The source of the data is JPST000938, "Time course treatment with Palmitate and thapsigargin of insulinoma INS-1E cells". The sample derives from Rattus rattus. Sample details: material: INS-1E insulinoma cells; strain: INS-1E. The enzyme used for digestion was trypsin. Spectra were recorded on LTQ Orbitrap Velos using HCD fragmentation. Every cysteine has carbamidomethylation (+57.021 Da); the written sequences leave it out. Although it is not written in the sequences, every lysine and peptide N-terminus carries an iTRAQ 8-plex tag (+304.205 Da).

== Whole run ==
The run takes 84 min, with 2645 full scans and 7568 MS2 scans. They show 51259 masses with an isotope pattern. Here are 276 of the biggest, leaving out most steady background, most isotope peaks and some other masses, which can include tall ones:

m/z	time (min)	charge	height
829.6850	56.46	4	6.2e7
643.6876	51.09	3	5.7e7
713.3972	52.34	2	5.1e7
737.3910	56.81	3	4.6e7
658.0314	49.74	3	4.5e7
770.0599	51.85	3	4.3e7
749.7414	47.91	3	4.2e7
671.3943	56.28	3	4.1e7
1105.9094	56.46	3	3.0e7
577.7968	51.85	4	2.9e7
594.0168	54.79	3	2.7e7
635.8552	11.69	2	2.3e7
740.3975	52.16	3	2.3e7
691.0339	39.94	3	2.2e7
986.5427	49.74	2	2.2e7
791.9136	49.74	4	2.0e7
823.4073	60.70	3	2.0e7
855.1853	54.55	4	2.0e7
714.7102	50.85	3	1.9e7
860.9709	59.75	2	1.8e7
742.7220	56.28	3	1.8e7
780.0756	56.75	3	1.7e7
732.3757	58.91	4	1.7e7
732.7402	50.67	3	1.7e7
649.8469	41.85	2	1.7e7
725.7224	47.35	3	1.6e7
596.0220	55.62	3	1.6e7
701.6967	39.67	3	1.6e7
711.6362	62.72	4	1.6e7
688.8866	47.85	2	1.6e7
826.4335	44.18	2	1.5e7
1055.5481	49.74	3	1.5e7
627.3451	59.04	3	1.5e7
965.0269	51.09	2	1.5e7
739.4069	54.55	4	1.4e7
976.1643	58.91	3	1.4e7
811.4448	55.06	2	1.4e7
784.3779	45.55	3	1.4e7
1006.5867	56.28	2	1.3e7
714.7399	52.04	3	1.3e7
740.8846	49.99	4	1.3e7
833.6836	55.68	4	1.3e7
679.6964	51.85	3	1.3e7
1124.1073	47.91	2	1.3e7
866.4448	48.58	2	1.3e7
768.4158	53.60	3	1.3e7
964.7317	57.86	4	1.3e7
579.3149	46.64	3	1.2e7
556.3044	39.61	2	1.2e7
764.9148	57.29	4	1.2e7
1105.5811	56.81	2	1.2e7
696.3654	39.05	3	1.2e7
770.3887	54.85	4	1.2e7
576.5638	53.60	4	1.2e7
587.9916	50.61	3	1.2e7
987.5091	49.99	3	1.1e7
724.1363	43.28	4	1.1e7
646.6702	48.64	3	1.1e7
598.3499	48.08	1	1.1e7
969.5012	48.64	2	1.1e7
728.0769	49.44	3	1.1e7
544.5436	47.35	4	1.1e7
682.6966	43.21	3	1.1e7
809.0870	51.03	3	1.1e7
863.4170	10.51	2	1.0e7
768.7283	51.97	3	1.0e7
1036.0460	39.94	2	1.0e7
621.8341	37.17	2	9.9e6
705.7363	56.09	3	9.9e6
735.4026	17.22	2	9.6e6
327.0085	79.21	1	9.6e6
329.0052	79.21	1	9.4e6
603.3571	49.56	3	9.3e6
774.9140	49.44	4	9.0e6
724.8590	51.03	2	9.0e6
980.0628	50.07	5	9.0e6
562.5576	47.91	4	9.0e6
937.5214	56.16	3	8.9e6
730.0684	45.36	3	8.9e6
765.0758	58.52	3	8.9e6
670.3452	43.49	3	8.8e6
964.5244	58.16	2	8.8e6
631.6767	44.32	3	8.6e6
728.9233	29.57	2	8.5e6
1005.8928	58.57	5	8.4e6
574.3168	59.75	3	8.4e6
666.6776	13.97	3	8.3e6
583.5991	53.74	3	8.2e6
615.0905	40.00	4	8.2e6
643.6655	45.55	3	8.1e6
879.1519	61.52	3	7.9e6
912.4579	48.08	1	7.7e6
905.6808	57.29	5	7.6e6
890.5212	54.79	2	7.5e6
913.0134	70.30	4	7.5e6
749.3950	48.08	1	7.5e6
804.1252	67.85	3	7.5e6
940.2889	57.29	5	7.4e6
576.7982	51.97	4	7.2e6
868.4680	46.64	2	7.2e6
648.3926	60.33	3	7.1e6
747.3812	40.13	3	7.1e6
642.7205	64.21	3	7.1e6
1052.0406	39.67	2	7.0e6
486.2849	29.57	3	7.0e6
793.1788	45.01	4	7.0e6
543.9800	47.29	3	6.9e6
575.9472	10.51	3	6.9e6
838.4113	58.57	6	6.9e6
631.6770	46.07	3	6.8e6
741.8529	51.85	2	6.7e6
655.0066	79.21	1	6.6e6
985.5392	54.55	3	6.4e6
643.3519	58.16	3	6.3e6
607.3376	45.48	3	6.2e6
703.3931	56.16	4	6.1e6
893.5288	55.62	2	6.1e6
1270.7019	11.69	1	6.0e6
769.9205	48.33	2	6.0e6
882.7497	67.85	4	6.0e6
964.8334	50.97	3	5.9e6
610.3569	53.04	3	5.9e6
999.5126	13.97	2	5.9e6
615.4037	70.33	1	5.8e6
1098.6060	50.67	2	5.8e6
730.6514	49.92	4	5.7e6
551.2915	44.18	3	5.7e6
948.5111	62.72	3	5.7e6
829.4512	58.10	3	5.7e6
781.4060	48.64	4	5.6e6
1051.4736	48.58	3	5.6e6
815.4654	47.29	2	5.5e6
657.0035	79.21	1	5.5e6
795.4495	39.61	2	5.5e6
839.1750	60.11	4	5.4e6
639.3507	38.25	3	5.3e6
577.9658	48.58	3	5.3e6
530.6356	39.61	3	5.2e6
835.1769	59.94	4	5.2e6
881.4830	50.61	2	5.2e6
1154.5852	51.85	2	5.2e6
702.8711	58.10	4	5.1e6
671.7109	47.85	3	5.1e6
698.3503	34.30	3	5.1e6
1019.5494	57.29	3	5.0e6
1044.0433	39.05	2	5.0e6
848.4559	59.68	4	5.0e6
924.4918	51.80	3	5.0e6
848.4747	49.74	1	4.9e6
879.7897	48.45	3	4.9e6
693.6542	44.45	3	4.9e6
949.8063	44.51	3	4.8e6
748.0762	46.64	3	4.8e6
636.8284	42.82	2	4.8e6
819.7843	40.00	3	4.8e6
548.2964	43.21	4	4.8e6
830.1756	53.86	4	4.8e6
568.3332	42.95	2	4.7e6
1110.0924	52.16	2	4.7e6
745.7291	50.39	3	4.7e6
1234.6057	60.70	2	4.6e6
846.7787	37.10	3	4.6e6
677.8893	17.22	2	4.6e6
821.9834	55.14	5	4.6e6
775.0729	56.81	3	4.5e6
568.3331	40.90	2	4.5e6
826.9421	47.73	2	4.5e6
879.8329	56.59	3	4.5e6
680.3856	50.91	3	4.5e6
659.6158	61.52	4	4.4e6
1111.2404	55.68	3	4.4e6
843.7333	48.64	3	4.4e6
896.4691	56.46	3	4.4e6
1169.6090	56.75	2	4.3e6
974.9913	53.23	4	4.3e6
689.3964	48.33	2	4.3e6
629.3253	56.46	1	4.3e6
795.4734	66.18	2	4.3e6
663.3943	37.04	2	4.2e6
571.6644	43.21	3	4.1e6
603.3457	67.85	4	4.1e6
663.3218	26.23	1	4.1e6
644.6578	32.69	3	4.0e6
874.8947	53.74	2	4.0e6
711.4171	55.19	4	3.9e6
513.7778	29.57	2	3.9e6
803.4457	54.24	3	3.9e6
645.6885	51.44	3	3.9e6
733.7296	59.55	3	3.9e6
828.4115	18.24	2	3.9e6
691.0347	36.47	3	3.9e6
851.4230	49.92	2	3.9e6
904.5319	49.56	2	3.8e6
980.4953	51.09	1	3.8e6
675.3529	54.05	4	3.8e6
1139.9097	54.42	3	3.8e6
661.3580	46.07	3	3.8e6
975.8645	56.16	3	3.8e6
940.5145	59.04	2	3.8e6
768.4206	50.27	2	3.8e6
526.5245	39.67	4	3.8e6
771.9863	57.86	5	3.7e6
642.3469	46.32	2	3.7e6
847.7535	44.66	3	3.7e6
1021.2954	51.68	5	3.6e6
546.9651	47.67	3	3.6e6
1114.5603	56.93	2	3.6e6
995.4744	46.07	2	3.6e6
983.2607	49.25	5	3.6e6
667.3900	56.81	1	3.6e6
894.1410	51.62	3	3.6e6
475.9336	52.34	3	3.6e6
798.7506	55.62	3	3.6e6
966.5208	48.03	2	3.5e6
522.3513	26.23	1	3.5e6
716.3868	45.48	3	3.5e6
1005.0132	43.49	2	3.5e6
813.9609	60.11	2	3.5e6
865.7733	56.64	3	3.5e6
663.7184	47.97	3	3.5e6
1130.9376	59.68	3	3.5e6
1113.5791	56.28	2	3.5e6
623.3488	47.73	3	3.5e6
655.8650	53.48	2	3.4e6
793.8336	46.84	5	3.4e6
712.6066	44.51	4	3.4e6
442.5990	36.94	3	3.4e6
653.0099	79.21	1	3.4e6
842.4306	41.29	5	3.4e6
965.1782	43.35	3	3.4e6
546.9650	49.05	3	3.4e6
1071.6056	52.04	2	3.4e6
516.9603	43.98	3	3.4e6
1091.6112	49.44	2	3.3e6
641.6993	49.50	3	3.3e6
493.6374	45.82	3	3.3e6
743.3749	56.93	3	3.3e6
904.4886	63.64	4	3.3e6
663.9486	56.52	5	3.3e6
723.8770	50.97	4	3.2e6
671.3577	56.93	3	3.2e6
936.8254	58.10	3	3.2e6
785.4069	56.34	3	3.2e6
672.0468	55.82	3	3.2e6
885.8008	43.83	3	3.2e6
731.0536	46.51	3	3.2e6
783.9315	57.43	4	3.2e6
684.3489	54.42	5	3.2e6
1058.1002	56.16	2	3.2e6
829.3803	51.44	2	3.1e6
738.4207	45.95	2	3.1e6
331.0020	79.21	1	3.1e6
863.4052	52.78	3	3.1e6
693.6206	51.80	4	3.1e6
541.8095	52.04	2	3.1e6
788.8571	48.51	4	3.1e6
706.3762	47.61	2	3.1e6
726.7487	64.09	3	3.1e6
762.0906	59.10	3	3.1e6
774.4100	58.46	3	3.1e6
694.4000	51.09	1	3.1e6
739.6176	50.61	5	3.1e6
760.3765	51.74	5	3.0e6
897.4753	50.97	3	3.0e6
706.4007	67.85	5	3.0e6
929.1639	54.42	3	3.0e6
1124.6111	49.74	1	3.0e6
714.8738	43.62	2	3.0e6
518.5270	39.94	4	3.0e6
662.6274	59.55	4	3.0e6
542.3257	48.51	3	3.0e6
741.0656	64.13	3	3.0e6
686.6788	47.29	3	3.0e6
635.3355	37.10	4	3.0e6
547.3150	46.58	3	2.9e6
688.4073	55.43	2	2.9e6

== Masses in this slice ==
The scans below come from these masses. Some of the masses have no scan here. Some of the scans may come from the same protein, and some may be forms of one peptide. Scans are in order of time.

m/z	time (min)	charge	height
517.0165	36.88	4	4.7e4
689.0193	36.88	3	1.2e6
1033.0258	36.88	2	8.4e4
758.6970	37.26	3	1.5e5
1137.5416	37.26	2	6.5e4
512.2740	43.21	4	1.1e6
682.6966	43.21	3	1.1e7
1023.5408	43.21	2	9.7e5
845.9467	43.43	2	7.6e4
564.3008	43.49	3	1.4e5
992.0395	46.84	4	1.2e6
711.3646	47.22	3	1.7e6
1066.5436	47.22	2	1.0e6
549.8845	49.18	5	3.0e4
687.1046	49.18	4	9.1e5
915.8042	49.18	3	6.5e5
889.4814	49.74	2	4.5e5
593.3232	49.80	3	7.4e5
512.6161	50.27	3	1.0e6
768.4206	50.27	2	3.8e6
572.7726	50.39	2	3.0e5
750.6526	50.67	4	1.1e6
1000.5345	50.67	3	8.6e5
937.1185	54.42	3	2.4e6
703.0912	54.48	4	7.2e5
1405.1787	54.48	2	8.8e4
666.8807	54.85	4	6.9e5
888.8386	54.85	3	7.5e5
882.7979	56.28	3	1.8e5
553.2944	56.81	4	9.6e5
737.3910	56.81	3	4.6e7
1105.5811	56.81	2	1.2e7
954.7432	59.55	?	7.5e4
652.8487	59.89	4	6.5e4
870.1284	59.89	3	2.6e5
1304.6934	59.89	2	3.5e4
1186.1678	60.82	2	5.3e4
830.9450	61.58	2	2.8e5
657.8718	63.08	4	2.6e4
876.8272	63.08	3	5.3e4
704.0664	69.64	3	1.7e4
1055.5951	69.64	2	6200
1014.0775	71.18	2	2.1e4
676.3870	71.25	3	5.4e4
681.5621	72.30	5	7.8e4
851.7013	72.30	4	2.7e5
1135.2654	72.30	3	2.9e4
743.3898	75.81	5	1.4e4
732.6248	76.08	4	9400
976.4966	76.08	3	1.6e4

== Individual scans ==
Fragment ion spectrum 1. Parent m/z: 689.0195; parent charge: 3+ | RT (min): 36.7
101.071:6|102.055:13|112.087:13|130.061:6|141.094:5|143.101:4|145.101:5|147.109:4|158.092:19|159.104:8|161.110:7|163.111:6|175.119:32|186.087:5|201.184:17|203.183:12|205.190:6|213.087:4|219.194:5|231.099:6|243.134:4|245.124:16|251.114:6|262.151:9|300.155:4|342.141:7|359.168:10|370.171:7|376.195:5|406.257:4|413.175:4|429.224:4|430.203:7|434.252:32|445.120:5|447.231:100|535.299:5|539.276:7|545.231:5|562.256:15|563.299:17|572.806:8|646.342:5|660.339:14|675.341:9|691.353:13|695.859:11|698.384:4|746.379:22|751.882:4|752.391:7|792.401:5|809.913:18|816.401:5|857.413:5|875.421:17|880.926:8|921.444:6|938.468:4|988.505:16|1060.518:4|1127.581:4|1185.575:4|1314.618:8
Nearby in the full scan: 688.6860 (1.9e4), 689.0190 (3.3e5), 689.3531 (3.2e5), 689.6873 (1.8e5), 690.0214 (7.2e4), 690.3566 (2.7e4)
Labelled peaks: 101.071 -> imm Q, 102.055 -> imm E, 112.087 -> imm R-NH3, 158.092 -> y1-NH3, 175.119 -> y1, 186.087 -> internal AN, 213.087 -> internal TE-H2O, 231.099 -> internal TE, 243.134 -> internal LE, 245.124 -> y2-NH3, 262.151 -> y2, 300.155 -> internal ALD, 359.168 -> y3-NH3, 376.195 -> y3, 406.257 -> a1, 429.224 -> y4-H2O, 430.203 -> y4-NH3, 434.252 -> b1, 447.231 -> y4, 535.299 -> a2, 539.276 -> b6++, 545.231 -> y5-NH3, 562.256 -> y5, 563.299 -> b2, 572.806 -> y10++, 660.339 -> b8++, 675.341 -> y6, 691.353 -> b3, 695.859 -> b9++, 746.379 -> y7, 751.882 -> y13++, 752.391 -> y13++ isotope, 792.401 -> b4, 809.913 -> b11++, 816.401 -> y14++, 857.413 -> y8-H2O, 875.421 -> y8, 921.444 -> b5, 988.505 -> y9, 1060.518 -> b6-NH3, 1127.581 -> y10-NH3
Putative peptide: EEQTERLEALDANSR - 99%
Protein: Clathrin light chain A (Clta, P08081, Rattus norvegicus)

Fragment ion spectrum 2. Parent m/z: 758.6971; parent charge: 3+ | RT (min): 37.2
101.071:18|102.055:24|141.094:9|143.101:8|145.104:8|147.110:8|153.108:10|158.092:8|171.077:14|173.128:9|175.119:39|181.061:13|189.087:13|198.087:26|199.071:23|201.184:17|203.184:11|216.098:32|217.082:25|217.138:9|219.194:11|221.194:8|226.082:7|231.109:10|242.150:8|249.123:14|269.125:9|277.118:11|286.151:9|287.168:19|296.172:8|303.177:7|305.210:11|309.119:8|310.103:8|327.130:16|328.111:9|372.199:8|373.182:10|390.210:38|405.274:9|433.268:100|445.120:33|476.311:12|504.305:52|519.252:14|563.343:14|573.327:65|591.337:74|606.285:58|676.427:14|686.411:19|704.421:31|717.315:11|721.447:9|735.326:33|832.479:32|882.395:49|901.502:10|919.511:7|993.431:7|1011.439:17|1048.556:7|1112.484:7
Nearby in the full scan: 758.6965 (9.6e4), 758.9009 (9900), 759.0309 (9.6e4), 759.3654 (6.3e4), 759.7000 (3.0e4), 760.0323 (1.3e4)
Labelled peaks: 101.071 -> imm Q, 102.055 -> imm E, 158.092 -> y1-NH3, 175.119 -> y1, 189.087 -> internal SE-CO, 198.087 -> internal QS-H2O, 199.071 -> internal SE-H2O, 216.098 -> internal QS, 217.082 -> internal SE, 242.150 -> internal LQ, 249.123 -> internal EF-CO, 277.118 -> internal EF, 286.151 -> y2-NH3, 303.177 -> y2, 305.210 -> tag ion, 372.199 -> y3-H2O, 373.182 -> y3-NH3, 390.210 -> y3, 405.274 -> a1, 433.268 -> b1, 476.311 -> a2, 504.305 -> b2, 519.252 -> y4, 563.343 -> a3, 573.327 -> b3-H2O, 591.337 -> b3, 606.285 -> y5, 676.427 -> a4, 686.411 -> b4-H2O, 704.421 -> b4, 717.315 -> y6-H2O, 735.326 -> y6, 832.479 -> b5, 882.395 -> y7, 901.502 -> b6-H2O, 919.511 -> b6, 993.431 -> y8-H2O, 1011.439 -> y8, 1048.556 -> b7, 1112.484 -> y9
Putative peptide: QASLQSENTEFESESQR - 99%
Protein: Melanoma inhibitory activity protein 2 (Mia2, A0A8I5ZSK4, Rattus norvegicus)

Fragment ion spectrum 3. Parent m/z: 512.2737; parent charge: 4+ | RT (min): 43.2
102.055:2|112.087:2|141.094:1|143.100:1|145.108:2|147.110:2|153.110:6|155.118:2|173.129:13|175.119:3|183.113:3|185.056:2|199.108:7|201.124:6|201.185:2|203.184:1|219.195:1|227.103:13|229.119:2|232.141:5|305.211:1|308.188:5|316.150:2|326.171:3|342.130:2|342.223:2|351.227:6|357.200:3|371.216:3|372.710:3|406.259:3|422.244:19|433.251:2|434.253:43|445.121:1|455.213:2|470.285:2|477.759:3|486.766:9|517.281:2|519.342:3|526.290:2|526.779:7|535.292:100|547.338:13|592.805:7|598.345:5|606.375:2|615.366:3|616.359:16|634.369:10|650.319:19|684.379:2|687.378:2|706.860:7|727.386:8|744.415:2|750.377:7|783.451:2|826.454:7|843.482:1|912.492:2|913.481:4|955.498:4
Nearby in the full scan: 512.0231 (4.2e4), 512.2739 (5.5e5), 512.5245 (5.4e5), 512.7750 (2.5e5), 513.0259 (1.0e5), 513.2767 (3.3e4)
Labelled peaks: 102.055 -> imm E, 112.087 -> imm R-NH3, 173.129 -> internal LS-CO, 175.119 -> y1, 183.113 -> internal LS-H2O, 199.108 -> internal PE-CO, 201.124 -> internal LS, 227.103 -> internal PE, 229.119 -> internal LD, 232.141 -> y2, 305.211 -> tag ion, 308.188 -> y5++, 316.150 -> internal SLD, 326.171 -> internal PEV, 342.130 -> internal DPE, 357.200 -> y9+++, 371.216 -> y3-NH3, 372.710 -> y6++, 406.259 -> a1, 422.244 -> y7++, 434.253 -> b1, 455.213 -> internal PEVE, 470.285 -> y4-NH3, 477.759 -> y8-H2O++, 486.766 -> y8++, 519.342 -> a2, 526.290 -> y9-H2O++, 526.779 -> y9-NH3++, 535.292 -> y9++, 547.338 -> b2, 592.805 -> y10++, 598.345 -> y5-NH3, 606.375 -> a3, 615.366 -> y5, 616.359 -> b3-H2O, 634.369 -> b3, 650.319 -> y11++, 706.860 -> y12++, 727.386 -> y6-NH3, 744.415 -> y6, 750.377 -> y13++, 826.454 -> y7-NH3, 843.482 -> y7, 955.498 -> y8-NH3
Putative peptide: ELSLDDPEVEQVRGR - 99%
Protein: Alanyl-tRNA editing protein Aarsd1 (Aarsd1, Q5XI97, Rattus norvegicus)

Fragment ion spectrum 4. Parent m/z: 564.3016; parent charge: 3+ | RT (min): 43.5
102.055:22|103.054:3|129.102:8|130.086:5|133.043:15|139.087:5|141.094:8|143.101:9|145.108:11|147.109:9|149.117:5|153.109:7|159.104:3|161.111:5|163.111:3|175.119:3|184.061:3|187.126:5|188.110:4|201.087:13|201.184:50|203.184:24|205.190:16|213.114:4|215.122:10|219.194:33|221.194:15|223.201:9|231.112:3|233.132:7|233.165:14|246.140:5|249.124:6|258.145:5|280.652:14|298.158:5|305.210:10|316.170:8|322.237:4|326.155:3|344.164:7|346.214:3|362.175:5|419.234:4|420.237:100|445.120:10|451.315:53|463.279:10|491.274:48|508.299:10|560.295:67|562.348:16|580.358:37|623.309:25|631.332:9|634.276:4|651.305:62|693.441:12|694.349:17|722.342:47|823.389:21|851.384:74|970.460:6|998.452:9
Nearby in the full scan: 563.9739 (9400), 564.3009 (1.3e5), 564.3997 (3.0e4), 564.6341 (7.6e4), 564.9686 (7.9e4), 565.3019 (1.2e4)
Labelled peaks: 102.055 -> imm E, 133.043 -> imm C(cam), 201.087 -> internal AE, 305.210 -> tag ion, 420.237 -> b1, 451.315 -> y1, 463.279 -> a2, 491.274 -> b2, 562.348 -> y2-H2O, 580.358 -> y2, 623.309 -> a3, 651.305 -> b3, 693.441 -> y3, 694.349 -> a4, 722.342 -> b4, 823.389 -> a5, 851.384 -> b5, 970.460 -> a6, 998.452 -> b6
Putative peptide: DACAEFLEK - 99%
Protein: Nuclear restricted protein in brain (Enc1, A0A8I5Y5L9, Rattus norvegicus)

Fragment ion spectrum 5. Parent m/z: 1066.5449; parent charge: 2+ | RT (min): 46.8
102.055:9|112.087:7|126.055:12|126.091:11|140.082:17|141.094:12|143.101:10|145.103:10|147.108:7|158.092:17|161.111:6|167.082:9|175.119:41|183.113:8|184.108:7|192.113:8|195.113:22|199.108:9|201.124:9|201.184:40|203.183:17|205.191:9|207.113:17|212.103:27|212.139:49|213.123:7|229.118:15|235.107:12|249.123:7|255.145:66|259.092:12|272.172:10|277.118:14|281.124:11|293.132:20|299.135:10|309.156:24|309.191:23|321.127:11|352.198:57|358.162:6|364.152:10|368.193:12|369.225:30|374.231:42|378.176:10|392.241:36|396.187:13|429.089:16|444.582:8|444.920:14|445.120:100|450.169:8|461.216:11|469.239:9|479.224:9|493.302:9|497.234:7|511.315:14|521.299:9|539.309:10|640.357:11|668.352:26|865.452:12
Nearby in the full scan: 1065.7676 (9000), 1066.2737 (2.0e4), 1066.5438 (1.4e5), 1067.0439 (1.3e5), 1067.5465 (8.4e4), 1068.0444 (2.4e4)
Labelled peaks: 102.055 -> imm E, 112.087 -> imm R-NH3, 158.092 -> y1-NH3, 175.119 -> y1, 255.145 -> y2-NH3, 272.172 -> y2, 281.124 -> internal PNS-H2O, 299.135 -> internal PNS, 309.156 -> internal PPN, 352.198 -> y3-NH3, 358.162 -> internal EVE, 369.225 -> y3, 392.241 -> b1, 396.187 -> internal PPNS, 497.234 -> internal PPNST, 511.315 -> a2, 521.299 -> b2-H2O, 539.309 -> b2, 640.357 -> a3, 668.352 -> b3, 865.452 -> y8
Putative peptide: SFEVEEIEPPNSTPPR - 90%
Protein: Septin-9 (Septin9, Q9QZR6, Rattus norvegicus)

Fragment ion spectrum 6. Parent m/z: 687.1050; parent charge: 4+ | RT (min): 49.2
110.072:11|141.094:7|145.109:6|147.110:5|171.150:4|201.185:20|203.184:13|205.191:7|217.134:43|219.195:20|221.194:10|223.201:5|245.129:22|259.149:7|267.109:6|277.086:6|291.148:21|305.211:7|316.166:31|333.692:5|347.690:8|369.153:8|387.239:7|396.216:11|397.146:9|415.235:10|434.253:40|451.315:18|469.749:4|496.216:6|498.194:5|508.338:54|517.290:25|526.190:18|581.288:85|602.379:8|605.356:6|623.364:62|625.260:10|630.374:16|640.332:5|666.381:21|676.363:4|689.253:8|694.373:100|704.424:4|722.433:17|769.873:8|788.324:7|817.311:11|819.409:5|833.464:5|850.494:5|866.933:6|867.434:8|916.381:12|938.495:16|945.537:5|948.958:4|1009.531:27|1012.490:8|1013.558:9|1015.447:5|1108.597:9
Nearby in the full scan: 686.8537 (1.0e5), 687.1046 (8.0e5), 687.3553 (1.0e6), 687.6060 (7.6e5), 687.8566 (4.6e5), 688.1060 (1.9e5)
Labelled peaks: 110.072 -> imm H, 217.134 -> internal PF-CO, 245.129 -> internal PF, 267.109 -> internal HE, 305.211 -> tag ion, 316.166 -> internal PFA, 397.146 -> internal GSDH, 415.235 -> internal PFAV, 434.253 -> b1, 451.315 -> y1, 508.338 -> y2, 517.290 -> b2-CH4SO, 581.288 -> b2, 605.356 -> y3-H2O, 623.364 -> y3, 630.374 -> b3-CH4SO, 640.332 -> y8++, 666.381 -> a3, 676.363 -> b3-H2O, 694.373 -> b3, 704.424 -> y4-H2O, 722.433 -> y4, 769.873 -> y11++, 819.409 -> y12++, 833.464 -> y5-NH3, 850.494 -> y5, 866.933 -> b13++, 867.434 -> b13++ isotope, 938.495 -> b5, 945.537 -> b6-CH4SO, 1009.531 -> b6, 1012.490 -> b15++, 1013.558 -> y6, 1108.597 -> b7
Putative peptide: EM[Oxidation]IPFAVVGSDHEYQVN[Deamidated]GK - 99%
Protein: Septin-9 (Septin9, Q9QZR6, Rattus norvegicus)

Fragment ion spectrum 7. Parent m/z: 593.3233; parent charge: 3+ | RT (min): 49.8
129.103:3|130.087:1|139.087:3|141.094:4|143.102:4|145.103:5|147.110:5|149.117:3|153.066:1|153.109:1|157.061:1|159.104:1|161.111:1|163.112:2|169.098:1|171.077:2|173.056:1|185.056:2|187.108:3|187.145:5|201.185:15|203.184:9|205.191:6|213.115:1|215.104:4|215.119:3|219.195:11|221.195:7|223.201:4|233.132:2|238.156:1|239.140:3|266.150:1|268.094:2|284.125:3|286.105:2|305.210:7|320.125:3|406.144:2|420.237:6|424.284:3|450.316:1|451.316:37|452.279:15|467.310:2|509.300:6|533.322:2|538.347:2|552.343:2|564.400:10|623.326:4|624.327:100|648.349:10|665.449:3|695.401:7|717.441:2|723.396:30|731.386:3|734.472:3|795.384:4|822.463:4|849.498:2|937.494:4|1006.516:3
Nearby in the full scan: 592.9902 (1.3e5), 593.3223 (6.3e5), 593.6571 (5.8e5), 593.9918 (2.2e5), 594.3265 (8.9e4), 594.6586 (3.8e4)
Labelled peaks: 305.210 -> tag ion, 420.237 -> b1, 451.316 -> y1, 533.322 -> b2, 538.347 -> y2, 623.326 -> y8++, 648.349 -> b3, 731.386 -> b4-CH4SO, 795.384 -> b4
Putative peptide: DLDM[Oxidation]FINASK - 99%
Protein: Attractin (Atrn, Q99J86, Rattus norvegicus)

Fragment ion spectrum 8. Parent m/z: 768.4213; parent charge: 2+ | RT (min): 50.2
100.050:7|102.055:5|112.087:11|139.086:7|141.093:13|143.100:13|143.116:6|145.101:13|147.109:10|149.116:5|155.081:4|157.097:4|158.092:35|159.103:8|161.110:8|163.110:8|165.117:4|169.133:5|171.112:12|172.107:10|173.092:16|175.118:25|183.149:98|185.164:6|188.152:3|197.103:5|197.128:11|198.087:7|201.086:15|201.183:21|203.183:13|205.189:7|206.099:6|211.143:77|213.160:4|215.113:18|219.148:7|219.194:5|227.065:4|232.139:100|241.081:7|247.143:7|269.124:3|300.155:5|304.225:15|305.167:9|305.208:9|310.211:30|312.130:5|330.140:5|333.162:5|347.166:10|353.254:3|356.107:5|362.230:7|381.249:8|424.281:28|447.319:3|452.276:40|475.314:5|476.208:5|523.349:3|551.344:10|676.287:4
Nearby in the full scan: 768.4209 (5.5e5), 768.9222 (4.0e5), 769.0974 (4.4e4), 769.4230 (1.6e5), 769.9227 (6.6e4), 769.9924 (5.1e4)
Labelled peaks: 102.055 -> imm E, 112.087 -> imm R-NH3, 158.092 -> y1-NH3, 175.118 -> y1, 215.113 -> y2-NH3, 232.139 -> y2, 300.155 -> internal VAE, 305.208 -> tag ion, 310.211 -> internal VPI, 330.140 -> y3-NH3, 347.166 -> y3, 381.249 -> internal PIVA, 424.281 -> a1, 452.276 -> b1, 476.208 -> y4, 523.349 -> a2, 551.344 -> b2, 676.287 -> y6
Putative peptide: FVPIVAEEDGR - 99%
Protein: ATP-sensitive inward rectifier potassium channel 11 (Kcnj11, P70673, Rattus norvegicus)

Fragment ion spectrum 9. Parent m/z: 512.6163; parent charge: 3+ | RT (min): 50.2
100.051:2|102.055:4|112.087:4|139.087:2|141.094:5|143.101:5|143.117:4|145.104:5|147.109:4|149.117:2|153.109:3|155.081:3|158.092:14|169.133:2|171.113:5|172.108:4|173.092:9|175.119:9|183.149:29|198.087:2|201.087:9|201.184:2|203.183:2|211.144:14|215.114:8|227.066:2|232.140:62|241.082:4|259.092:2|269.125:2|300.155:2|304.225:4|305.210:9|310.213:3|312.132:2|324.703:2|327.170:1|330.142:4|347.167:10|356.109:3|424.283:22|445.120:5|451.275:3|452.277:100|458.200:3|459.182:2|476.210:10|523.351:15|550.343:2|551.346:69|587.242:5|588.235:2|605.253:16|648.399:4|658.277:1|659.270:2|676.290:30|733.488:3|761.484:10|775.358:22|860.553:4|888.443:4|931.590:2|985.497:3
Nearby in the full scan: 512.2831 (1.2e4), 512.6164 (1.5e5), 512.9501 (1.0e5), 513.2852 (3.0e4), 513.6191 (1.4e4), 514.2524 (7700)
The same neutral mass as scan 8, in a different charge state and at about the same time. Recurring here: scan 8's b1, b2, y1, y2, y3, y4 and y6.
Labelled peaks: 102.055 -> imm E, 112.087 -> imm R-NH3, 143.117 -> internal VA-CO, 158.092 -> y1-NH3, 171.113 -> internal VA, 173.092 -> internal AE-CO, 175.119 -> y1, 183.149 -> internal PI-CO, 201.087 -> internal AE, 211.144 -> internal PI, 215.114 -> y2-NH3, 232.140 -> y2, 241.082 -> internal EE-H2O, 259.092 -> internal EE, 300.155 -> internal VAE, 305.210 -> tag ion, 310.213 -> internal VPI, 330.142 -> y3-NH3, 347.167 -> y3, 424.283 -> a1, 452.277 -> b1, 458.200 -> y4-H2O, 459.182 -> y4-NH3, 476.210 -> y4, 523.351 -> a2, 551.346 -> b2, 587.242 -> y5-H2O, 605.253 -> y5, 648.399 -> b3, 658.277 -> y6-H2O, 659.270 -> y6-NH3, 676.290 -> y6, 733.488 -> a4, 761.484 -> b4, 775.358 -> y7, 860.553 -> b5, 888.443 -> y8, 931.590 -> b6, 985.497 -> y9
Putative peptide: FVPIVAEEDGR - 99%
Protein: ATP-sensitive inward rectifier potassium channel 11 (Kcnj11, P70673, Rattus norvegicus)

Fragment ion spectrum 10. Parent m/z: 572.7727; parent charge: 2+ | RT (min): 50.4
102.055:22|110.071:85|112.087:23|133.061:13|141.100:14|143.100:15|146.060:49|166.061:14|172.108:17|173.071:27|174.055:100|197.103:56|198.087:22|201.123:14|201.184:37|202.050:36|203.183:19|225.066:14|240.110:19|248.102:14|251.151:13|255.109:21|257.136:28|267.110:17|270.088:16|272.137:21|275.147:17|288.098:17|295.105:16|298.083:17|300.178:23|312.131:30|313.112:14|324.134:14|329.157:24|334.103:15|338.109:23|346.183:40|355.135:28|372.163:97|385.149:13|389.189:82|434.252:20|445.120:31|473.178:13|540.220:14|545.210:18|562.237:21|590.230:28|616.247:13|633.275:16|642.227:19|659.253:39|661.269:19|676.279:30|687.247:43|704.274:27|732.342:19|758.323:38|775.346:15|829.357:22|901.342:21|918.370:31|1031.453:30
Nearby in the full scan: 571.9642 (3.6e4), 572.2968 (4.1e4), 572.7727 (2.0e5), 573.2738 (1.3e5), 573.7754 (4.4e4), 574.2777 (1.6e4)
Labelled peaks: -
Putative peptide: unidentified

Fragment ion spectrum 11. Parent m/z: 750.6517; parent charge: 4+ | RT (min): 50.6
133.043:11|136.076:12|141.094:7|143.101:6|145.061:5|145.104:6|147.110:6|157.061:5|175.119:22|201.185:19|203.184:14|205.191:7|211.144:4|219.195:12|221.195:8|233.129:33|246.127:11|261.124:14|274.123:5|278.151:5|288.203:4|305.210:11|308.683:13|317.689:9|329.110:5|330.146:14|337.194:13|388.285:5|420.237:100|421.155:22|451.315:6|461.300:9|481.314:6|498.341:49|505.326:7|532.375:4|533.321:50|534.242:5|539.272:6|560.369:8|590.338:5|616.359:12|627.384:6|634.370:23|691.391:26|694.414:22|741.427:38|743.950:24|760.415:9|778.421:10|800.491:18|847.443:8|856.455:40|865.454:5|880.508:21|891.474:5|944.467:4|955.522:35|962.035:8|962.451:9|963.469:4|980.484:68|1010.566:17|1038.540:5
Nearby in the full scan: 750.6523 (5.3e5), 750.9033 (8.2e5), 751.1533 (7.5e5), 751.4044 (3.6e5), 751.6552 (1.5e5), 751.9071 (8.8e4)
Labelled peaks: 133.043 -> imm C(cam), 136.076 -> imm Y, 145.061 -> internal GS, 175.119 -> y1, 211.144 -> internal PI, 233.129 -> internal PY-CO, 246.127 -> internal CI-CO, 261.124 -> internal PY, 274.123 -> internal CI, 288.203 -> y2, 305.210 -> tag ion, 420.237 -> b1, 421.155 -> internal PYC, 481.314 -> y4-NH3, 498.341 -> y4, 505.326 -> a2, 532.375 -> internal VK, 533.321 -> b2, 534.242 -> internal PYCI, 616.359 -> b3-H2O, 627.384 -> y5, 634.370 -> b3, 691.391 -> b4, 694.414 -> y9++, 741.427 -> y6, 743.950 -> y10++, 760.415 -> b5-H2O, 778.421 -> b5, 800.491 -> y11++, 847.443 -> b6-H2O, 856.455 -> y7, 865.454 -> b6, 880.508 -> y12++, 955.522 -> y8, 962.035 -> y13++, 980.484 -> b7, 1010.566 -> y14++
Putative peptide: DITGSSDPYCIVKVDNEPIIR - 99%
Protein: RAS p21 protein activator 4 (Rasa4, D3ZQH9, Rattus norvegicus)

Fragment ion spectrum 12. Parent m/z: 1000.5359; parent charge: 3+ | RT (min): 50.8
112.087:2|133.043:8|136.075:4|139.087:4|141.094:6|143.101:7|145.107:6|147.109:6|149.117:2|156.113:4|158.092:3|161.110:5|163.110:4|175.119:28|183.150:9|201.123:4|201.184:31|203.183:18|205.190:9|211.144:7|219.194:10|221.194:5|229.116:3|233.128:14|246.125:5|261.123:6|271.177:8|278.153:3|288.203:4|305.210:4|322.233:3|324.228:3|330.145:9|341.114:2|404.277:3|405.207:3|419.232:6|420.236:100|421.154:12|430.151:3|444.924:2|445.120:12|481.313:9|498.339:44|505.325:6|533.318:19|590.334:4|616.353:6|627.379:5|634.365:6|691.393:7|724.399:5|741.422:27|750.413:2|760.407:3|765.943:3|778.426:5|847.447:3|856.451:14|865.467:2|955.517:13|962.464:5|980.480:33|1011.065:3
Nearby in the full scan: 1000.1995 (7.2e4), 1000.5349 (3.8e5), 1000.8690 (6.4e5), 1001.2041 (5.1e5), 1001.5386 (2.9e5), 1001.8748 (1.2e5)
The same neutral mass as scan 11, in a different charge state and at about the same time. Recurring here: scan 11's b7, y1, y2, y4, y5, y6, y7 and y8.
Labelled peaks: 112.087 -> imm R-NH3, 133.043 -> imm C(cam), 136.075 -> imm Y, 158.092 -> y1-NH3, 175.119 -> y1, 183.150 -> internal PI-CO, 211.144 -> internal PI, 233.128 -> internal PY-CO, 261.123 -> internal PY, 271.177 -> y2-NH3, 288.203 -> y2, 305.210 -> tag ion, 324.228 -> internal PII, 420.236 -> b1, 421.154 -> internal PYC, 481.313 -> y4-NH3, 498.339 -> y4, 505.325 -> a2, 533.318 -> b2, 616.353 -> b3-H2O, 627.379 -> y5, 634.365 -> b3, 691.393 -> b4, 724.399 -> y6-NH3, 741.422 -> y6, 760.407 -> b5-H2O, 778.426 -> b5, 847.447 -> b6-H2O, 856.451 -> y7, 955.517 -> y8, 962.464 -> b7-H2O, 980.480 -> b7
Putative peptide: DITGSSDPYCIVKVDNEPIIR - 99%
Protein: RAS p21 protein activator 4 (Rasa4, D3ZQH9, Rattus norvegicus)

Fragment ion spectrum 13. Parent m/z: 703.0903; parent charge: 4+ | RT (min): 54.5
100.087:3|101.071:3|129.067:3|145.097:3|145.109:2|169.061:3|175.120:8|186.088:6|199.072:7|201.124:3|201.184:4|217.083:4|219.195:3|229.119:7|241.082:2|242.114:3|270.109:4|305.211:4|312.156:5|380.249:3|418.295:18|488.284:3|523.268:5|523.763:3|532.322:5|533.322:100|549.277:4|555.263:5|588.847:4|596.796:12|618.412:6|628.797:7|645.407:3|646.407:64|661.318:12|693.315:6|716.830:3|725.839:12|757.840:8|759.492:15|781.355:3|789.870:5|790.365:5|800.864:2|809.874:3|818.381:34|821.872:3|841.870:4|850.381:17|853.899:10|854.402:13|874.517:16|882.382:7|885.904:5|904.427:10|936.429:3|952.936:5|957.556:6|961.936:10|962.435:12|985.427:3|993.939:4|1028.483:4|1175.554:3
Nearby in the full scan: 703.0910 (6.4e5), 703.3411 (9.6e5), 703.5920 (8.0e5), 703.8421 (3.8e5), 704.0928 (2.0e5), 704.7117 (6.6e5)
Labelled peaks: 101.071 -> imm Q, 129.067 -> internal AG, 175.120 -> y1, 186.088 -> internal GQ, 199.072 -> internal DT-H2O, 201.124 -> internal DI-CO, 217.083 -> internal DT, 229.119 -> internal DI, 305.211 -> tag ion, 418.295 -> b1, 533.322 -> b2, 549.277 -> y4-CH4SO, 618.412 -> a3, 646.407 -> b3, 759.492 -> b4, 850.381 -> y14-CH4SO++, 874.517 -> b5, 882.382 -> y14++, 957.556 -> b6-H2O
Putative peptide: LDILDTAGQEEFGAM[Oxidation]REQYM[Oxidation]R - 90%
Protein: RCG40097 (Rras2, F7ESH4, Rattus norvegicus)

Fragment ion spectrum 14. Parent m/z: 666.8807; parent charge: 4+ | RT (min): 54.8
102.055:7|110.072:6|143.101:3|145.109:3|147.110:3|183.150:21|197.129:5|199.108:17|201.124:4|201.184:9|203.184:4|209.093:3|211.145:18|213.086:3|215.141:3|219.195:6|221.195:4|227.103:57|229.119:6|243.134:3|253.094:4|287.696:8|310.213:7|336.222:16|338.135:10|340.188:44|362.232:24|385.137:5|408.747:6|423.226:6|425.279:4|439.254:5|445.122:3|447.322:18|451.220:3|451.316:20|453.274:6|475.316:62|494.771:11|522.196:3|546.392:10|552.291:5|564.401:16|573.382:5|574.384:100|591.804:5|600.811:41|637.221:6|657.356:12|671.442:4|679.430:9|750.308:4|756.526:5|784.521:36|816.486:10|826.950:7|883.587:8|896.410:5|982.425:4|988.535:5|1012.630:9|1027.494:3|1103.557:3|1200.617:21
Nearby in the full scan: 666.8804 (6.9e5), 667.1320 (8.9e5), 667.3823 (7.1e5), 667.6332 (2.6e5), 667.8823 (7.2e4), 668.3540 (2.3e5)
Labelled peaks: 102.055 -> imm E, 110.072 -> imm H, 183.150 -> internal PI-CO, 197.129 -> internal VP, 199.108 -> internal EP-CO, 201.124 -> internal VE-CO, 209.093 -> internal EP-H2O, 211.145 -> internal PI, 213.086 -> internal PD, 215.141 -> internal EI-CO, 227.103 -> internal EP, 229.119 -> internal VE, 243.134 -> internal EI, 253.094 -> internal DH, 310.213 -> internal IVP, 340.188 -> internal PEI, 362.232 -> b1, 385.137 -> internal PDGD, 408.747 -> y4++, 439.254 -> internal PIVE, 447.322 -> a2, 451.316 -> y1, 453.274 -> internal PEIL, 475.316 -> b2, 494.771 -> y6++, 522.196 -> internal PDGDH, 546.392 -> a3, 552.291 -> y7++, 564.401 -> y2, 574.384 -> b3, 591.804 -> y8-H2O++, 600.811 -> y8++, 637.221 -> internal PDGDHD, 657.356 -> y9++, 671.442 -> b4, 679.430 -> y3, 756.526 -> a5, 784.521 -> b5, 816.486 -> y4, 826.950 -> y12++, 883.587 -> b6, 988.535 -> y6, 1012.630 -> b7, 1103.557 -> y7, 1200.617 -> y8
Putative peptide: GIVPIVEPEILPDGDHDLK - 99%
Protein: Fructose-bisphosphate aldolase A (Aldoa, P05065, Rattus norvegicus) (or a close relative)

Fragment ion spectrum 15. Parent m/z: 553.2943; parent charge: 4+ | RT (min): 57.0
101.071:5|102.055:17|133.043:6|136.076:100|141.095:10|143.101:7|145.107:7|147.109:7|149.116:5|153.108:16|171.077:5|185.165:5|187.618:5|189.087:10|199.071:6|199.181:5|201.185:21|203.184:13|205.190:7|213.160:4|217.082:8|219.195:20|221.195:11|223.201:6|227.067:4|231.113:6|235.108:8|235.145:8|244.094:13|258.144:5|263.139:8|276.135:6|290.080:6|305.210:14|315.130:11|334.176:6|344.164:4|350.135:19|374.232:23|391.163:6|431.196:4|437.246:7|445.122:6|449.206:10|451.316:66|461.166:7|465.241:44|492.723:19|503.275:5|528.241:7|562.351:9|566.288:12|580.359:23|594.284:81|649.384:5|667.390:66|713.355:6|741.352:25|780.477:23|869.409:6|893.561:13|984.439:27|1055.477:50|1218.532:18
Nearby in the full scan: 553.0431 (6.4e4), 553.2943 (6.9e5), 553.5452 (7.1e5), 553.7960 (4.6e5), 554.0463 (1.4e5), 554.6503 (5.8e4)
Labelled peaks: 101.071 -> imm Q, 102.055 -> imm E, 133.043 -> imm C(cam), 136.076 -> imm Y, 185.165 -> internal VL-CO, 189.087 -> internal SE-CO, 199.071 -> internal SE-H2O, 213.160 -> internal VL, 217.082 -> internal SE, 235.108 -> internal AY, 235.145 -> internal YV-CO, 244.094 -> internal QD, 263.139 -> internal YV, 276.135 -> internal FQ, 305.210 -> tag ion, 315.130 -> internal QDA, 334.176 -> internal AYV, 350.135 -> internal DAY, 391.163 -> internal FQD, 437.246 -> a1, 449.206 -> internal DAYV, 451.316 -> y1, 465.241 -> b1, 562.351 -> y2-H2O, 566.288 -> a2, 580.359 -> y2, 594.284 -> b2, 649.384 -> y3-H2O, 667.390 -> y3, 713.355 -> a3, 741.352 -> b3, 780.477 -> y4, 869.409 -> b4, 893.561 -> y5, 984.439 -> b5, 1055.477 -> b6, 1218.532 -> b7
Putative peptide: CEFQDAYVLLSEK - 99%
Protein: 60 kDa heat shock protein, mitochondrial (Hspd1, P63039, Rattus norvegicus)

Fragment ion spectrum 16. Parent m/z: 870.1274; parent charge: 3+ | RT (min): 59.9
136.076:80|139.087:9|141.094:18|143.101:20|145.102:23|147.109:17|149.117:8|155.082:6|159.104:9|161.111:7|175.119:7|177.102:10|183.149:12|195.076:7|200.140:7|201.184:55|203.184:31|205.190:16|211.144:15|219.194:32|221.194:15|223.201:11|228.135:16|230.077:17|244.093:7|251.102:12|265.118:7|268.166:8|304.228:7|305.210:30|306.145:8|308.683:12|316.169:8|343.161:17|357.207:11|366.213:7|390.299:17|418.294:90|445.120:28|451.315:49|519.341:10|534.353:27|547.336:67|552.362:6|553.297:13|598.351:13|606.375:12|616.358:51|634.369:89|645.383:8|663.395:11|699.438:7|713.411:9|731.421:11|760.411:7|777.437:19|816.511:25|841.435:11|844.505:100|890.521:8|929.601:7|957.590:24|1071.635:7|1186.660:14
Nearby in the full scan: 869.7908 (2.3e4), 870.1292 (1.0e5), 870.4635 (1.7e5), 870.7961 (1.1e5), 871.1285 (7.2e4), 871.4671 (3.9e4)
Labelled peaks: 136.076 -> imm Y, 183.149 -> internal PL-CO, 200.140 -> internal LN-CO, 211.144 -> internal PL, 228.135 -> internal LN, 230.077 -> internal ND, 244.093 -> internal NE, 265.118 -> internal YT, 305.210 -> tag ion, 306.145 -> internal TGF, 343.161 -> internal LND, 390.299 -> a1, 418.294 -> b1, 451.315 -> y1, 519.341 -> a2, 534.353 -> y2-CH4SO, 547.336 -> b2, 553.297 -> internal PLLND, 598.351 -> y2, 606.375 -> a3, 616.358 -> b3-H2O, 634.369 -> b3, 663.395 -> y3-CH4SO, 713.411 -> b4-H2O, 731.421 -> b4, 777.437 -> y4-CH4SO, 816.511 -> a5, 841.435 -> y4, 844.505 -> b5, 890.521 -> y5-CH4SO, 929.601 -> a6, 957.590 -> b6, 1071.635 -> b7, 1186.660 -> b8
Putative peptide: IESPLLNDYTGFLNEM[Oxidation]K - 99%
Protein: RCG28380 (rCG_28380, A6KTY7, Rattus norvegicus)

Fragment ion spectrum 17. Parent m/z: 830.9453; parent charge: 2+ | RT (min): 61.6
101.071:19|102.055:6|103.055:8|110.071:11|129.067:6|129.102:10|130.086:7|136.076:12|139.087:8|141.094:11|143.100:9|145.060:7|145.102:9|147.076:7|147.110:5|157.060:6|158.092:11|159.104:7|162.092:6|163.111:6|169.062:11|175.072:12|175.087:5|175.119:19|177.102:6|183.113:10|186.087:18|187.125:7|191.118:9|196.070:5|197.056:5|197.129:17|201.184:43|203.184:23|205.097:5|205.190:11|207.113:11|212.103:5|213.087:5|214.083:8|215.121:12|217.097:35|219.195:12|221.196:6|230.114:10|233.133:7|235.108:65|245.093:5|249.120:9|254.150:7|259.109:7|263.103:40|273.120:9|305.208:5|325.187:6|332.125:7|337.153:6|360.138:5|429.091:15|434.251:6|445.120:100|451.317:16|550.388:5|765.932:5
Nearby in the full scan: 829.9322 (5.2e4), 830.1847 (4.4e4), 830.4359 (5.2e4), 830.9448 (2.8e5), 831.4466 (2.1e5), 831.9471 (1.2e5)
Labelled peaks: -
Putative peptide: unidentified

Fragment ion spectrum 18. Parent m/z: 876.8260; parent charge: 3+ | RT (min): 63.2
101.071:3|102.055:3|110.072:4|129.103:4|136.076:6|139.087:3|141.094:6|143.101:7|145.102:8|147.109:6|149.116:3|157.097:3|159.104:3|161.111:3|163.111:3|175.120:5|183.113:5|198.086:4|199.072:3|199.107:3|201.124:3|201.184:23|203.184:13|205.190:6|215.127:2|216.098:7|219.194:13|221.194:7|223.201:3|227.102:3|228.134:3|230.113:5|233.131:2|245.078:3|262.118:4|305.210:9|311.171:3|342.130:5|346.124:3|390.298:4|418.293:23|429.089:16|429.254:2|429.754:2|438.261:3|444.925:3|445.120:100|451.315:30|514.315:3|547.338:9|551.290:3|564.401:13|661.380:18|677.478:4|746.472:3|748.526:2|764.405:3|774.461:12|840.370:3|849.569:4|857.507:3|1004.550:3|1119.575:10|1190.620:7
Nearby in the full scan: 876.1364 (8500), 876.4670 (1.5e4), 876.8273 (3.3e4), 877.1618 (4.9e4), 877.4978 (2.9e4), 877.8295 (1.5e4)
Labelled peaks: 101.071 -> imm Q, 102.055 -> imm E, 305.210 -> tag ion, 346.124 -> internal TED, 390.298 -> a1, 418.293 -> b1, 451.315 -> y1, 547.338 -> b2, 564.401 -> y2, 661.380 -> b3, 677.478 -> y3, 746.472 -> a4, 748.526 -> y4, 774.461 -> b4, 849.569 -> y5, 857.507 -> b5-H2O, 1004.550 -> b6, 1119.575 -> b7, 1190.620 -> b8
Putative peptide: IENLTEDAFNTQVTALIK - 99%
Protein: Nardilysin (Nrdc, P47245, Rattus norvegicus)

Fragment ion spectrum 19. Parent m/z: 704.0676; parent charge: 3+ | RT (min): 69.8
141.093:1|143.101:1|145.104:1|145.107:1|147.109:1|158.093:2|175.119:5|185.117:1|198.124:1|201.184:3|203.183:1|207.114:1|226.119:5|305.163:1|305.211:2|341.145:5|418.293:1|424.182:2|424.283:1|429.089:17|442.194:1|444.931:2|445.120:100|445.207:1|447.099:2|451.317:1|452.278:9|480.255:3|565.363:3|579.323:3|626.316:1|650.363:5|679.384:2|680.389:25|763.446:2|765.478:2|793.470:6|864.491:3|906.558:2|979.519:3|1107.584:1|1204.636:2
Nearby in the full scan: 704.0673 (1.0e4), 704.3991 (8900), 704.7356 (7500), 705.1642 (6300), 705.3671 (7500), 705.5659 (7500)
Labelled peaks: 158.093 -> y1-NH3, 175.119 -> y1, 305.163 -> y2-NH3, 305.211 -> tag ion, 341.145 -> internal PQD, 424.283 -> a1, 442.194 -> internal PQDT, 452.278 -> b1, 480.255 -> y4, 565.363 -> b2, 579.323 -> y5, 626.316 -> internal PQDTLA, 650.363 -> y6, 680.389 -> b3, 763.446 -> y7, 765.478 -> a4, 793.470 -> b4, 864.491 -> y8, 906.558 -> b5, 979.519 -> y9, 1107.584 -> y10, 1204.636 -> y11
Putative peptide: FLDLIPQDTLAVASFR - 99%
Protein: Serine/threonine-protein kinase ATR (Atr, D3Z822, Rattus norvegicus)

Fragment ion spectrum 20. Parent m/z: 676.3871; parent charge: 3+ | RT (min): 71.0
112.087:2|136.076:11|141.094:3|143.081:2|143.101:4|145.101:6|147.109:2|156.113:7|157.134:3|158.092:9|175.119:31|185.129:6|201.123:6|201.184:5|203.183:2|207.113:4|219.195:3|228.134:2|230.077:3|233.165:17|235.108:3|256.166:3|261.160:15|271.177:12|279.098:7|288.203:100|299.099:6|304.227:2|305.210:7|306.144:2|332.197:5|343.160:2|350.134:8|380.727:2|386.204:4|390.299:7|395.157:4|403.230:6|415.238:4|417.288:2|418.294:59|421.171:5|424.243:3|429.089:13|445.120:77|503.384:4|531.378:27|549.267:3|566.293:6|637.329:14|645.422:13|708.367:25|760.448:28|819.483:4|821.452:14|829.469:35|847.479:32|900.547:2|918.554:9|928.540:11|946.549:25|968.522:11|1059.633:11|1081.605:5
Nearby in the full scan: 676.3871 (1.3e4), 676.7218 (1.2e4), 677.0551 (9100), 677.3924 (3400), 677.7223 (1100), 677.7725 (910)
Labelled peaks: 112.087 -> imm R-NH3, 136.076 -> imm Y, 143.081 -> internal AA, 157.134 -> internal LA-CO, 158.092 -> y1-NH3, 175.119 -> y1, 185.129 -> internal LA, 207.113 -> internal AY-CO, 228.134 -> internal LN, 230.077 -> internal ND, 233.165 -> internal LF-CO, 235.108 -> internal AY, 256.166 -> internal LAA, 261.160 -> internal LF, 271.177 -> y2-NH3, 279.098 -> internal YD, 288.203 -> y2, 305.210 -> tag ion, 306.144 -> internal AAY, 332.197 -> internal FLA, 343.160 -> internal LND, 350.134 -> internal AYD, 386.204 -> y3-NH3, 390.299 -> a1, 403.230 -> y3, 418.294 -> b1, 421.171 -> internal AAYD, 503.384 -> a2, 531.378 -> b2, 549.267 -> y4-NH3, 566.293 -> y4, 637.329 -> y5, 645.422 -> b3, 708.367 -> y6, 760.448 -> b4, 819.483 -> a5, 821.452 -> y7, 829.469 -> b5-H2O, 847.479 -> b5, 918.554 -> a6, 928.540 -> b6-H2O, 946.549 -> b6, 968.522 -> y8, 1059.633 -> b7, 1081.605 -> y9
Putative peptide: LLNDSVLFLAAYDLR - 99%
Protein: Tubulin-specific chaperone C (Tbcc, M0R7S2, Rattus norvegicus)

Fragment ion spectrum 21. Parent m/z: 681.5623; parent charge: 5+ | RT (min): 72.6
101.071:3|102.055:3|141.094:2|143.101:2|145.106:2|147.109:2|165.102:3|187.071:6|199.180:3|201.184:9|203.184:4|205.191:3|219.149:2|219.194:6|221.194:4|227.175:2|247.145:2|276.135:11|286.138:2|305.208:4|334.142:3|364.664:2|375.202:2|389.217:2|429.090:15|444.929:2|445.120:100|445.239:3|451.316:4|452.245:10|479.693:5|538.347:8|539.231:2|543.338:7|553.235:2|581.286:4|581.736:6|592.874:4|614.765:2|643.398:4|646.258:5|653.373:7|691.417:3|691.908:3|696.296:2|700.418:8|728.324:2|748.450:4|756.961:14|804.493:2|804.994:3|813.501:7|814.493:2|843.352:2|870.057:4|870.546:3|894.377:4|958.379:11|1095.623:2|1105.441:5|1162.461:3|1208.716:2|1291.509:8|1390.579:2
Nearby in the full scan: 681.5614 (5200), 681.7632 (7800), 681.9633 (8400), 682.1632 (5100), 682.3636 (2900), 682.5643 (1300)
Labelled peaks: 101.071 -> imm Q, 102.055 -> imm E, 286.138 -> internal GEV, 305.208 -> tag ion, 334.142 -> internal FGE, 375.202 -> internal VFQ, 389.217 -> internal FQI, 451.316 -> y1, 452.245 -> b1, 538.347 -> y2, 543.338 -> y4++, 581.286 -> b2, 592.874 -> y5++, 643.398 -> y6++, 653.373 -> y3, 691.417 -> y7-H2O++, 691.908 -> y7-NH3++, 700.418 -> y7++, 728.324 -> b3, 748.450 -> y8-NH3++, 756.961 -> y8++, 804.493 -> y9-H2O++, 804.994 -> y9-NH3++, 813.501 -> y9++, 843.352 -> b4, 894.377 -> b5-CH4SO, 958.379 -> b5, 1105.441 -> b6, 1162.461 -> b7, 1291.509 -> b8, 1390.579 -> b9
Putative peptide: M[Oxidation]EM[Oxidation]DDFGEVFQIILNTVKDSK - 99%
Protein: Protein diaphanous homolog 1 (Diaph1, F1M775, Rattus norvegicus)

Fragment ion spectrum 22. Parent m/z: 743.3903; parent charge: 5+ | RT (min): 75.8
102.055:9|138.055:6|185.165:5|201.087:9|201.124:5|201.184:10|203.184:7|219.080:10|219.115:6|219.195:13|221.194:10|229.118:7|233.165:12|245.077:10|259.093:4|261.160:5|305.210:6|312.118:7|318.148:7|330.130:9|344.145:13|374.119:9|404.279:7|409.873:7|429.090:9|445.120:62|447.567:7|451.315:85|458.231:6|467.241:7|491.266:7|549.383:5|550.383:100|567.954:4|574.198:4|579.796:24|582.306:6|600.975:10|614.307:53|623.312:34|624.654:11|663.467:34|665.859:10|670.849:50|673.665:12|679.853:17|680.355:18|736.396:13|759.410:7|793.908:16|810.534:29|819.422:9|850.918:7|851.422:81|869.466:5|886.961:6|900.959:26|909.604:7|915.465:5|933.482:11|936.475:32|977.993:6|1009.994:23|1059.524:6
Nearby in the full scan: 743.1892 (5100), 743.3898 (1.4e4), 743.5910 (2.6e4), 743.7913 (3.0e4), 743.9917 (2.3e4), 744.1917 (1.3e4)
Labelled peaks: 102.055 -> imm E, 201.087 -> internal EA, 201.124 -> internal SI, 219.080 -> internal M[Oxidation]A, 229.118 -> internal LD, 233.165 -> internal FI-CO, 245.077 -> internal DE, 259.093 -> internal EE, 261.160 -> internal FI, 305.210 -> tag ion, 318.148 -> internal VAM[Oxidation], 330.130 -> internal DDV, 344.145 -> internal LDD, 374.119 -> internal DEE, 404.279 -> b1, 451.315 -> y1, 458.231 -> b6-H2O++, 467.241 -> b6++, 550.383 -> y2, 579.796 -> b8++, 614.307 -> b9-H2O++, 623.312 -> b9++, 663.467 -> y3, 670.849 -> b10-H2O++, 679.853 -> b10++, 680.355 -> b10++ isotope, 736.396 -> b11++, 759.410 -> b4, 793.908 -> b12++, 810.534 -> y4, 851.422 -> b13++, 869.466 -> b6-CH4SO, 900.959 -> b14++, 909.604 -> y5, 915.465 -> b6-H2O, 933.482 -> b6, 936.475 -> b15++, 1009.994 -> b16++, 1059.524 -> b17++
Putative peptide: VM[Oxidation]AHSSPQSILDDVAM[Oxidation]VLDEEAEVFIVK - 99%
Protein: RNA-binding protein 25 (Rbm25, A0A8I6GMR5, Rattus norvegicus)

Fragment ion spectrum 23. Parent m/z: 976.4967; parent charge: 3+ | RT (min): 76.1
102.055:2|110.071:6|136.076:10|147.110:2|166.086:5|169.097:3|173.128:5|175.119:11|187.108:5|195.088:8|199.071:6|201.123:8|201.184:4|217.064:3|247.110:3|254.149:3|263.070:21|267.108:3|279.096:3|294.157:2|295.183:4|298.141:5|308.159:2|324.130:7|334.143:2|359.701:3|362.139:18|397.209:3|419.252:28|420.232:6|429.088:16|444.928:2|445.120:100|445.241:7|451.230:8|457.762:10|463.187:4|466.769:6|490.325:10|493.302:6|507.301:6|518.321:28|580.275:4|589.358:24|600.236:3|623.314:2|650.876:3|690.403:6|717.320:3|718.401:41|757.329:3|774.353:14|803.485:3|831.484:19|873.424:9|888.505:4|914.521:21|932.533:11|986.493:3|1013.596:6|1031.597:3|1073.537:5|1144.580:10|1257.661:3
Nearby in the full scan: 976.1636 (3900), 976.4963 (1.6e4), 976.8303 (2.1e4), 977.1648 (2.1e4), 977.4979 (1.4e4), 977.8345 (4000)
Labelled peaks: 102.055 -> imm E, 110.071 -> imm H, 136.076 -> imm Y, 173.128 -> internal TV-CO, 175.119 -> y1, 195.088 -> internal GH, 201.123 -> internal TV, 247.110 -> internal VM[Oxidation], 263.070 -> internal M[Oxidation]D, 267.108 -> internal HE, 279.096 -> internal YD, 294.157 -> internal VGH, 324.130 -> internal GHE, 362.139 -> internal VM[Oxidation]D, 419.252 -> b1, 451.230 -> y3, 463.187 -> internal TVM[Oxidation]D, 490.325 -> a2, 518.321 -> b2, 580.275 -> y4, 589.358 -> b3, 690.403 -> a4, 717.320 -> y5, 718.401 -> b4, 757.329 -> y6-NH3, 774.353 -> y6, 803.485 -> a5, 831.484 -> b5, 873.424 -> y7, 914.521 -> b6-H2O, 932.533 -> b6, 986.493 -> y8, 1013.596 -> b7-H2O, 1031.597 -> b7, 1073.537 -> y9, 1144.580 -> y10, 1257.661 -> y11
Putative peptide: NVAELTVM[Oxidation]DVYDIASLVGHEFER - 99%
Protein: RILP-like protein 1 (Rilpl1, D3ZUQ0, Rattus norvegicus)

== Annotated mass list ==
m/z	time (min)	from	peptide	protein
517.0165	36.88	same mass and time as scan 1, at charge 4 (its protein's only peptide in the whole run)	EEQTERLEALDANSR	Clta (rests on one peptide)
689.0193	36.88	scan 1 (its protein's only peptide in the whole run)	EEQTERLEALDANSR	Clta (rests on one peptide)
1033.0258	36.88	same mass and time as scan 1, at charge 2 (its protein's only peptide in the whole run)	EEQTERLEALDANSR	Clta (rests on one peptide)
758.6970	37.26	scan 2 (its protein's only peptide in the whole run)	QASLQSENTEFESESQR	Mia2 (rests on one peptide)
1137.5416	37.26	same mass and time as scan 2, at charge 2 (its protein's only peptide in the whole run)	QASLQSENTEFESESQR	Mia2 (rests on one peptide)
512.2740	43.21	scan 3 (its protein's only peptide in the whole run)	ELSLDDPEVEQVRGR	Aarsd1 (rests on one peptide)
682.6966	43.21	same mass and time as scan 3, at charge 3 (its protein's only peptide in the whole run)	ELSLDDPEVEQVRGR	Aarsd1 (rests on one peptide)
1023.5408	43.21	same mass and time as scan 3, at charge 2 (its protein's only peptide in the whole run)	ELSLDDPEVEQVRGR	Aarsd1 (rests on one peptide)
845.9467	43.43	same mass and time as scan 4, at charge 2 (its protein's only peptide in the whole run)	DACAEFLEK	Enc1 (rests on one peptide)
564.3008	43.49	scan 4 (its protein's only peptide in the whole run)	DACAEFLEK	Enc1 (rests on one peptide)
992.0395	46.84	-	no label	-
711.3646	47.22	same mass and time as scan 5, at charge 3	SFEVEEIEPPNSTPPR	Septin9
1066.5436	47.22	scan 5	SFEVEEIEPPNSTPPR	Septin9
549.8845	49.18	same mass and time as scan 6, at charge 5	EM[Oxidation]IPFAVVGSDHEYQVN[Deamidated]GK	Septin9
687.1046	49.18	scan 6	EM[Oxidation]IPFAVVGSDHEYQVN[Deamidated]GK	Septin9
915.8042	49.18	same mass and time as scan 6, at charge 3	EM[Oxidation]IPFAVVGSDHEYQVN[Deamidated]GK	Septin9
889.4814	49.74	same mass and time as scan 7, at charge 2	DLDM[Oxidation]FINASK	Atrn
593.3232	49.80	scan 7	DLDM[Oxidation]FINASK	Atrn
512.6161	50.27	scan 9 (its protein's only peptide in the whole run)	FVPIVAEEDGR	Kcnj11 (rests on one peptide)
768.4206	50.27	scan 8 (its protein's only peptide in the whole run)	FVPIVAEEDGR	Kcnj11 (rests on one peptide)
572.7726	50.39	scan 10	no label	-
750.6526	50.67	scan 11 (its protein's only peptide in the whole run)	DITGSSDPYCIVKVDNEPIIR	Rasa4 (rests on one peptide)
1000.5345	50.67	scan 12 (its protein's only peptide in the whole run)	DITGSSDPYCIVKVDNEPIIR	Rasa4 (rests on one peptide)
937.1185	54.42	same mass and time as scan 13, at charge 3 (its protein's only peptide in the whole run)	LDILDTAGQEEFGAM[Oxidation]REQYM[Oxidation]R	Rras2 (rests on one peptide)
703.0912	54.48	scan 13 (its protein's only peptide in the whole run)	LDILDTAGQEEFGAM[Oxidation]REQYM[Oxidation]R	Rras2 (rests on one peptide)
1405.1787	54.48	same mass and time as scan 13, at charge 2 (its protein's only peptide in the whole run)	LDILDTAGQEEFGAM[Oxidation]REQYM[Oxidation]R	Rras2 (rests on one peptide)
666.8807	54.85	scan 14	GIVPIVEPEILPDGDHDLK	Aldoa (or a close relative)
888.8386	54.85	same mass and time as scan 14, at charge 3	GIVPIVEPEILPDGDHDLK	Aldoa (or a close relative)
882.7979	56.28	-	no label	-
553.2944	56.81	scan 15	CEFQDAYVLLSEK	Hspd1
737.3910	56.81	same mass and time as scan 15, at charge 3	CEFQDAYVLLSEK	Hspd1
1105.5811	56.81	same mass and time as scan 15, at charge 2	CEFQDAYVLLSEK	Hspd1
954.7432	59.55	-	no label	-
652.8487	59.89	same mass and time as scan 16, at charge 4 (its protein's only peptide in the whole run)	IESPLLNDYTGFLNEM[Oxidation]K	RCG28380 (A6KTY7) (rests on one peptide)
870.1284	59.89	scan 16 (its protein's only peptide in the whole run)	IESPLLNDYTGFLNEM[Oxidation]K	RCG28380 (A6KTY7) (rests on one peptide)
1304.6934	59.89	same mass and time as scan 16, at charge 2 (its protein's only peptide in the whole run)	IESPLLNDYTGFLNEM[Oxidation]K	RCG28380 (A6KTY7) (rests on one peptide)
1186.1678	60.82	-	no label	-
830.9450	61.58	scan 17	no label	-
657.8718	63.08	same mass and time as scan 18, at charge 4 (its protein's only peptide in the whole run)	IENLTEDAFNTQVTALIK	Nrdc (rests on one peptide)
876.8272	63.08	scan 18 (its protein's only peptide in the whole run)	IENLTEDAFNTQVTALIK	Nrdc (rests on one peptide)
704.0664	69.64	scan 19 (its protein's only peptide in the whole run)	FLDLIPQDTLAVASFR	Atr (rests on one peptide)
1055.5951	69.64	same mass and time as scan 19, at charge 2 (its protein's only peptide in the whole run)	FLDLIPQDTLAVASFR	Atr (rests on one peptide)
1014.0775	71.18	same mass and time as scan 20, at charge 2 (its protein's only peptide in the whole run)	LLNDSVLFLAAYDLR	Tbcc (rests on one peptide)
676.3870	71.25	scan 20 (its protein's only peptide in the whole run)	LLNDSVLFLAAYDLR	Tbcc (rests on one peptide)
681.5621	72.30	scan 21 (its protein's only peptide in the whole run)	M[Oxidation]EM[Oxidation]DDFGEVFQIILNTVKDSK	Diaph1 (rests on one peptide)
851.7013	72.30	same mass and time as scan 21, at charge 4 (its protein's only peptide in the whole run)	M[Oxidation]EM[Oxidation]DDFGEVFQIILNTVKDSK	Diaph1 (rests on one peptide)
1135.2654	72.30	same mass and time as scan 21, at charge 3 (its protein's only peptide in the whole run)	M[Oxidation]EM[Oxidation]DDFGEVFQIILNTVKDSK	Diaph1 (rests on one peptide)
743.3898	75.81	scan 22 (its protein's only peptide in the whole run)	VM[Oxidation]AHSSPQSILDDVAM[Oxidation]VLDEEAEVFIVK	Rbm25 (rests on one peptide)
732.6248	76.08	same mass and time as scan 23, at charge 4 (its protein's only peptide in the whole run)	NVAELTVM[Oxidation]DVYDIASLVGHEFER	Rilpl1 (rests on one peptide)
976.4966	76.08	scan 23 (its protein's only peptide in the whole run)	NVAELTVM[Oxidation]DVYDIASLVGHEFER	Rilpl1 (rests on one peptide)

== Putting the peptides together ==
- Scans 5 and 6: 2 peptides of Septin-9 (Septin9, Q9QZR6, Rattus norvegicus). These scans cover residues 12-27 and 472-490 of its 564 residues.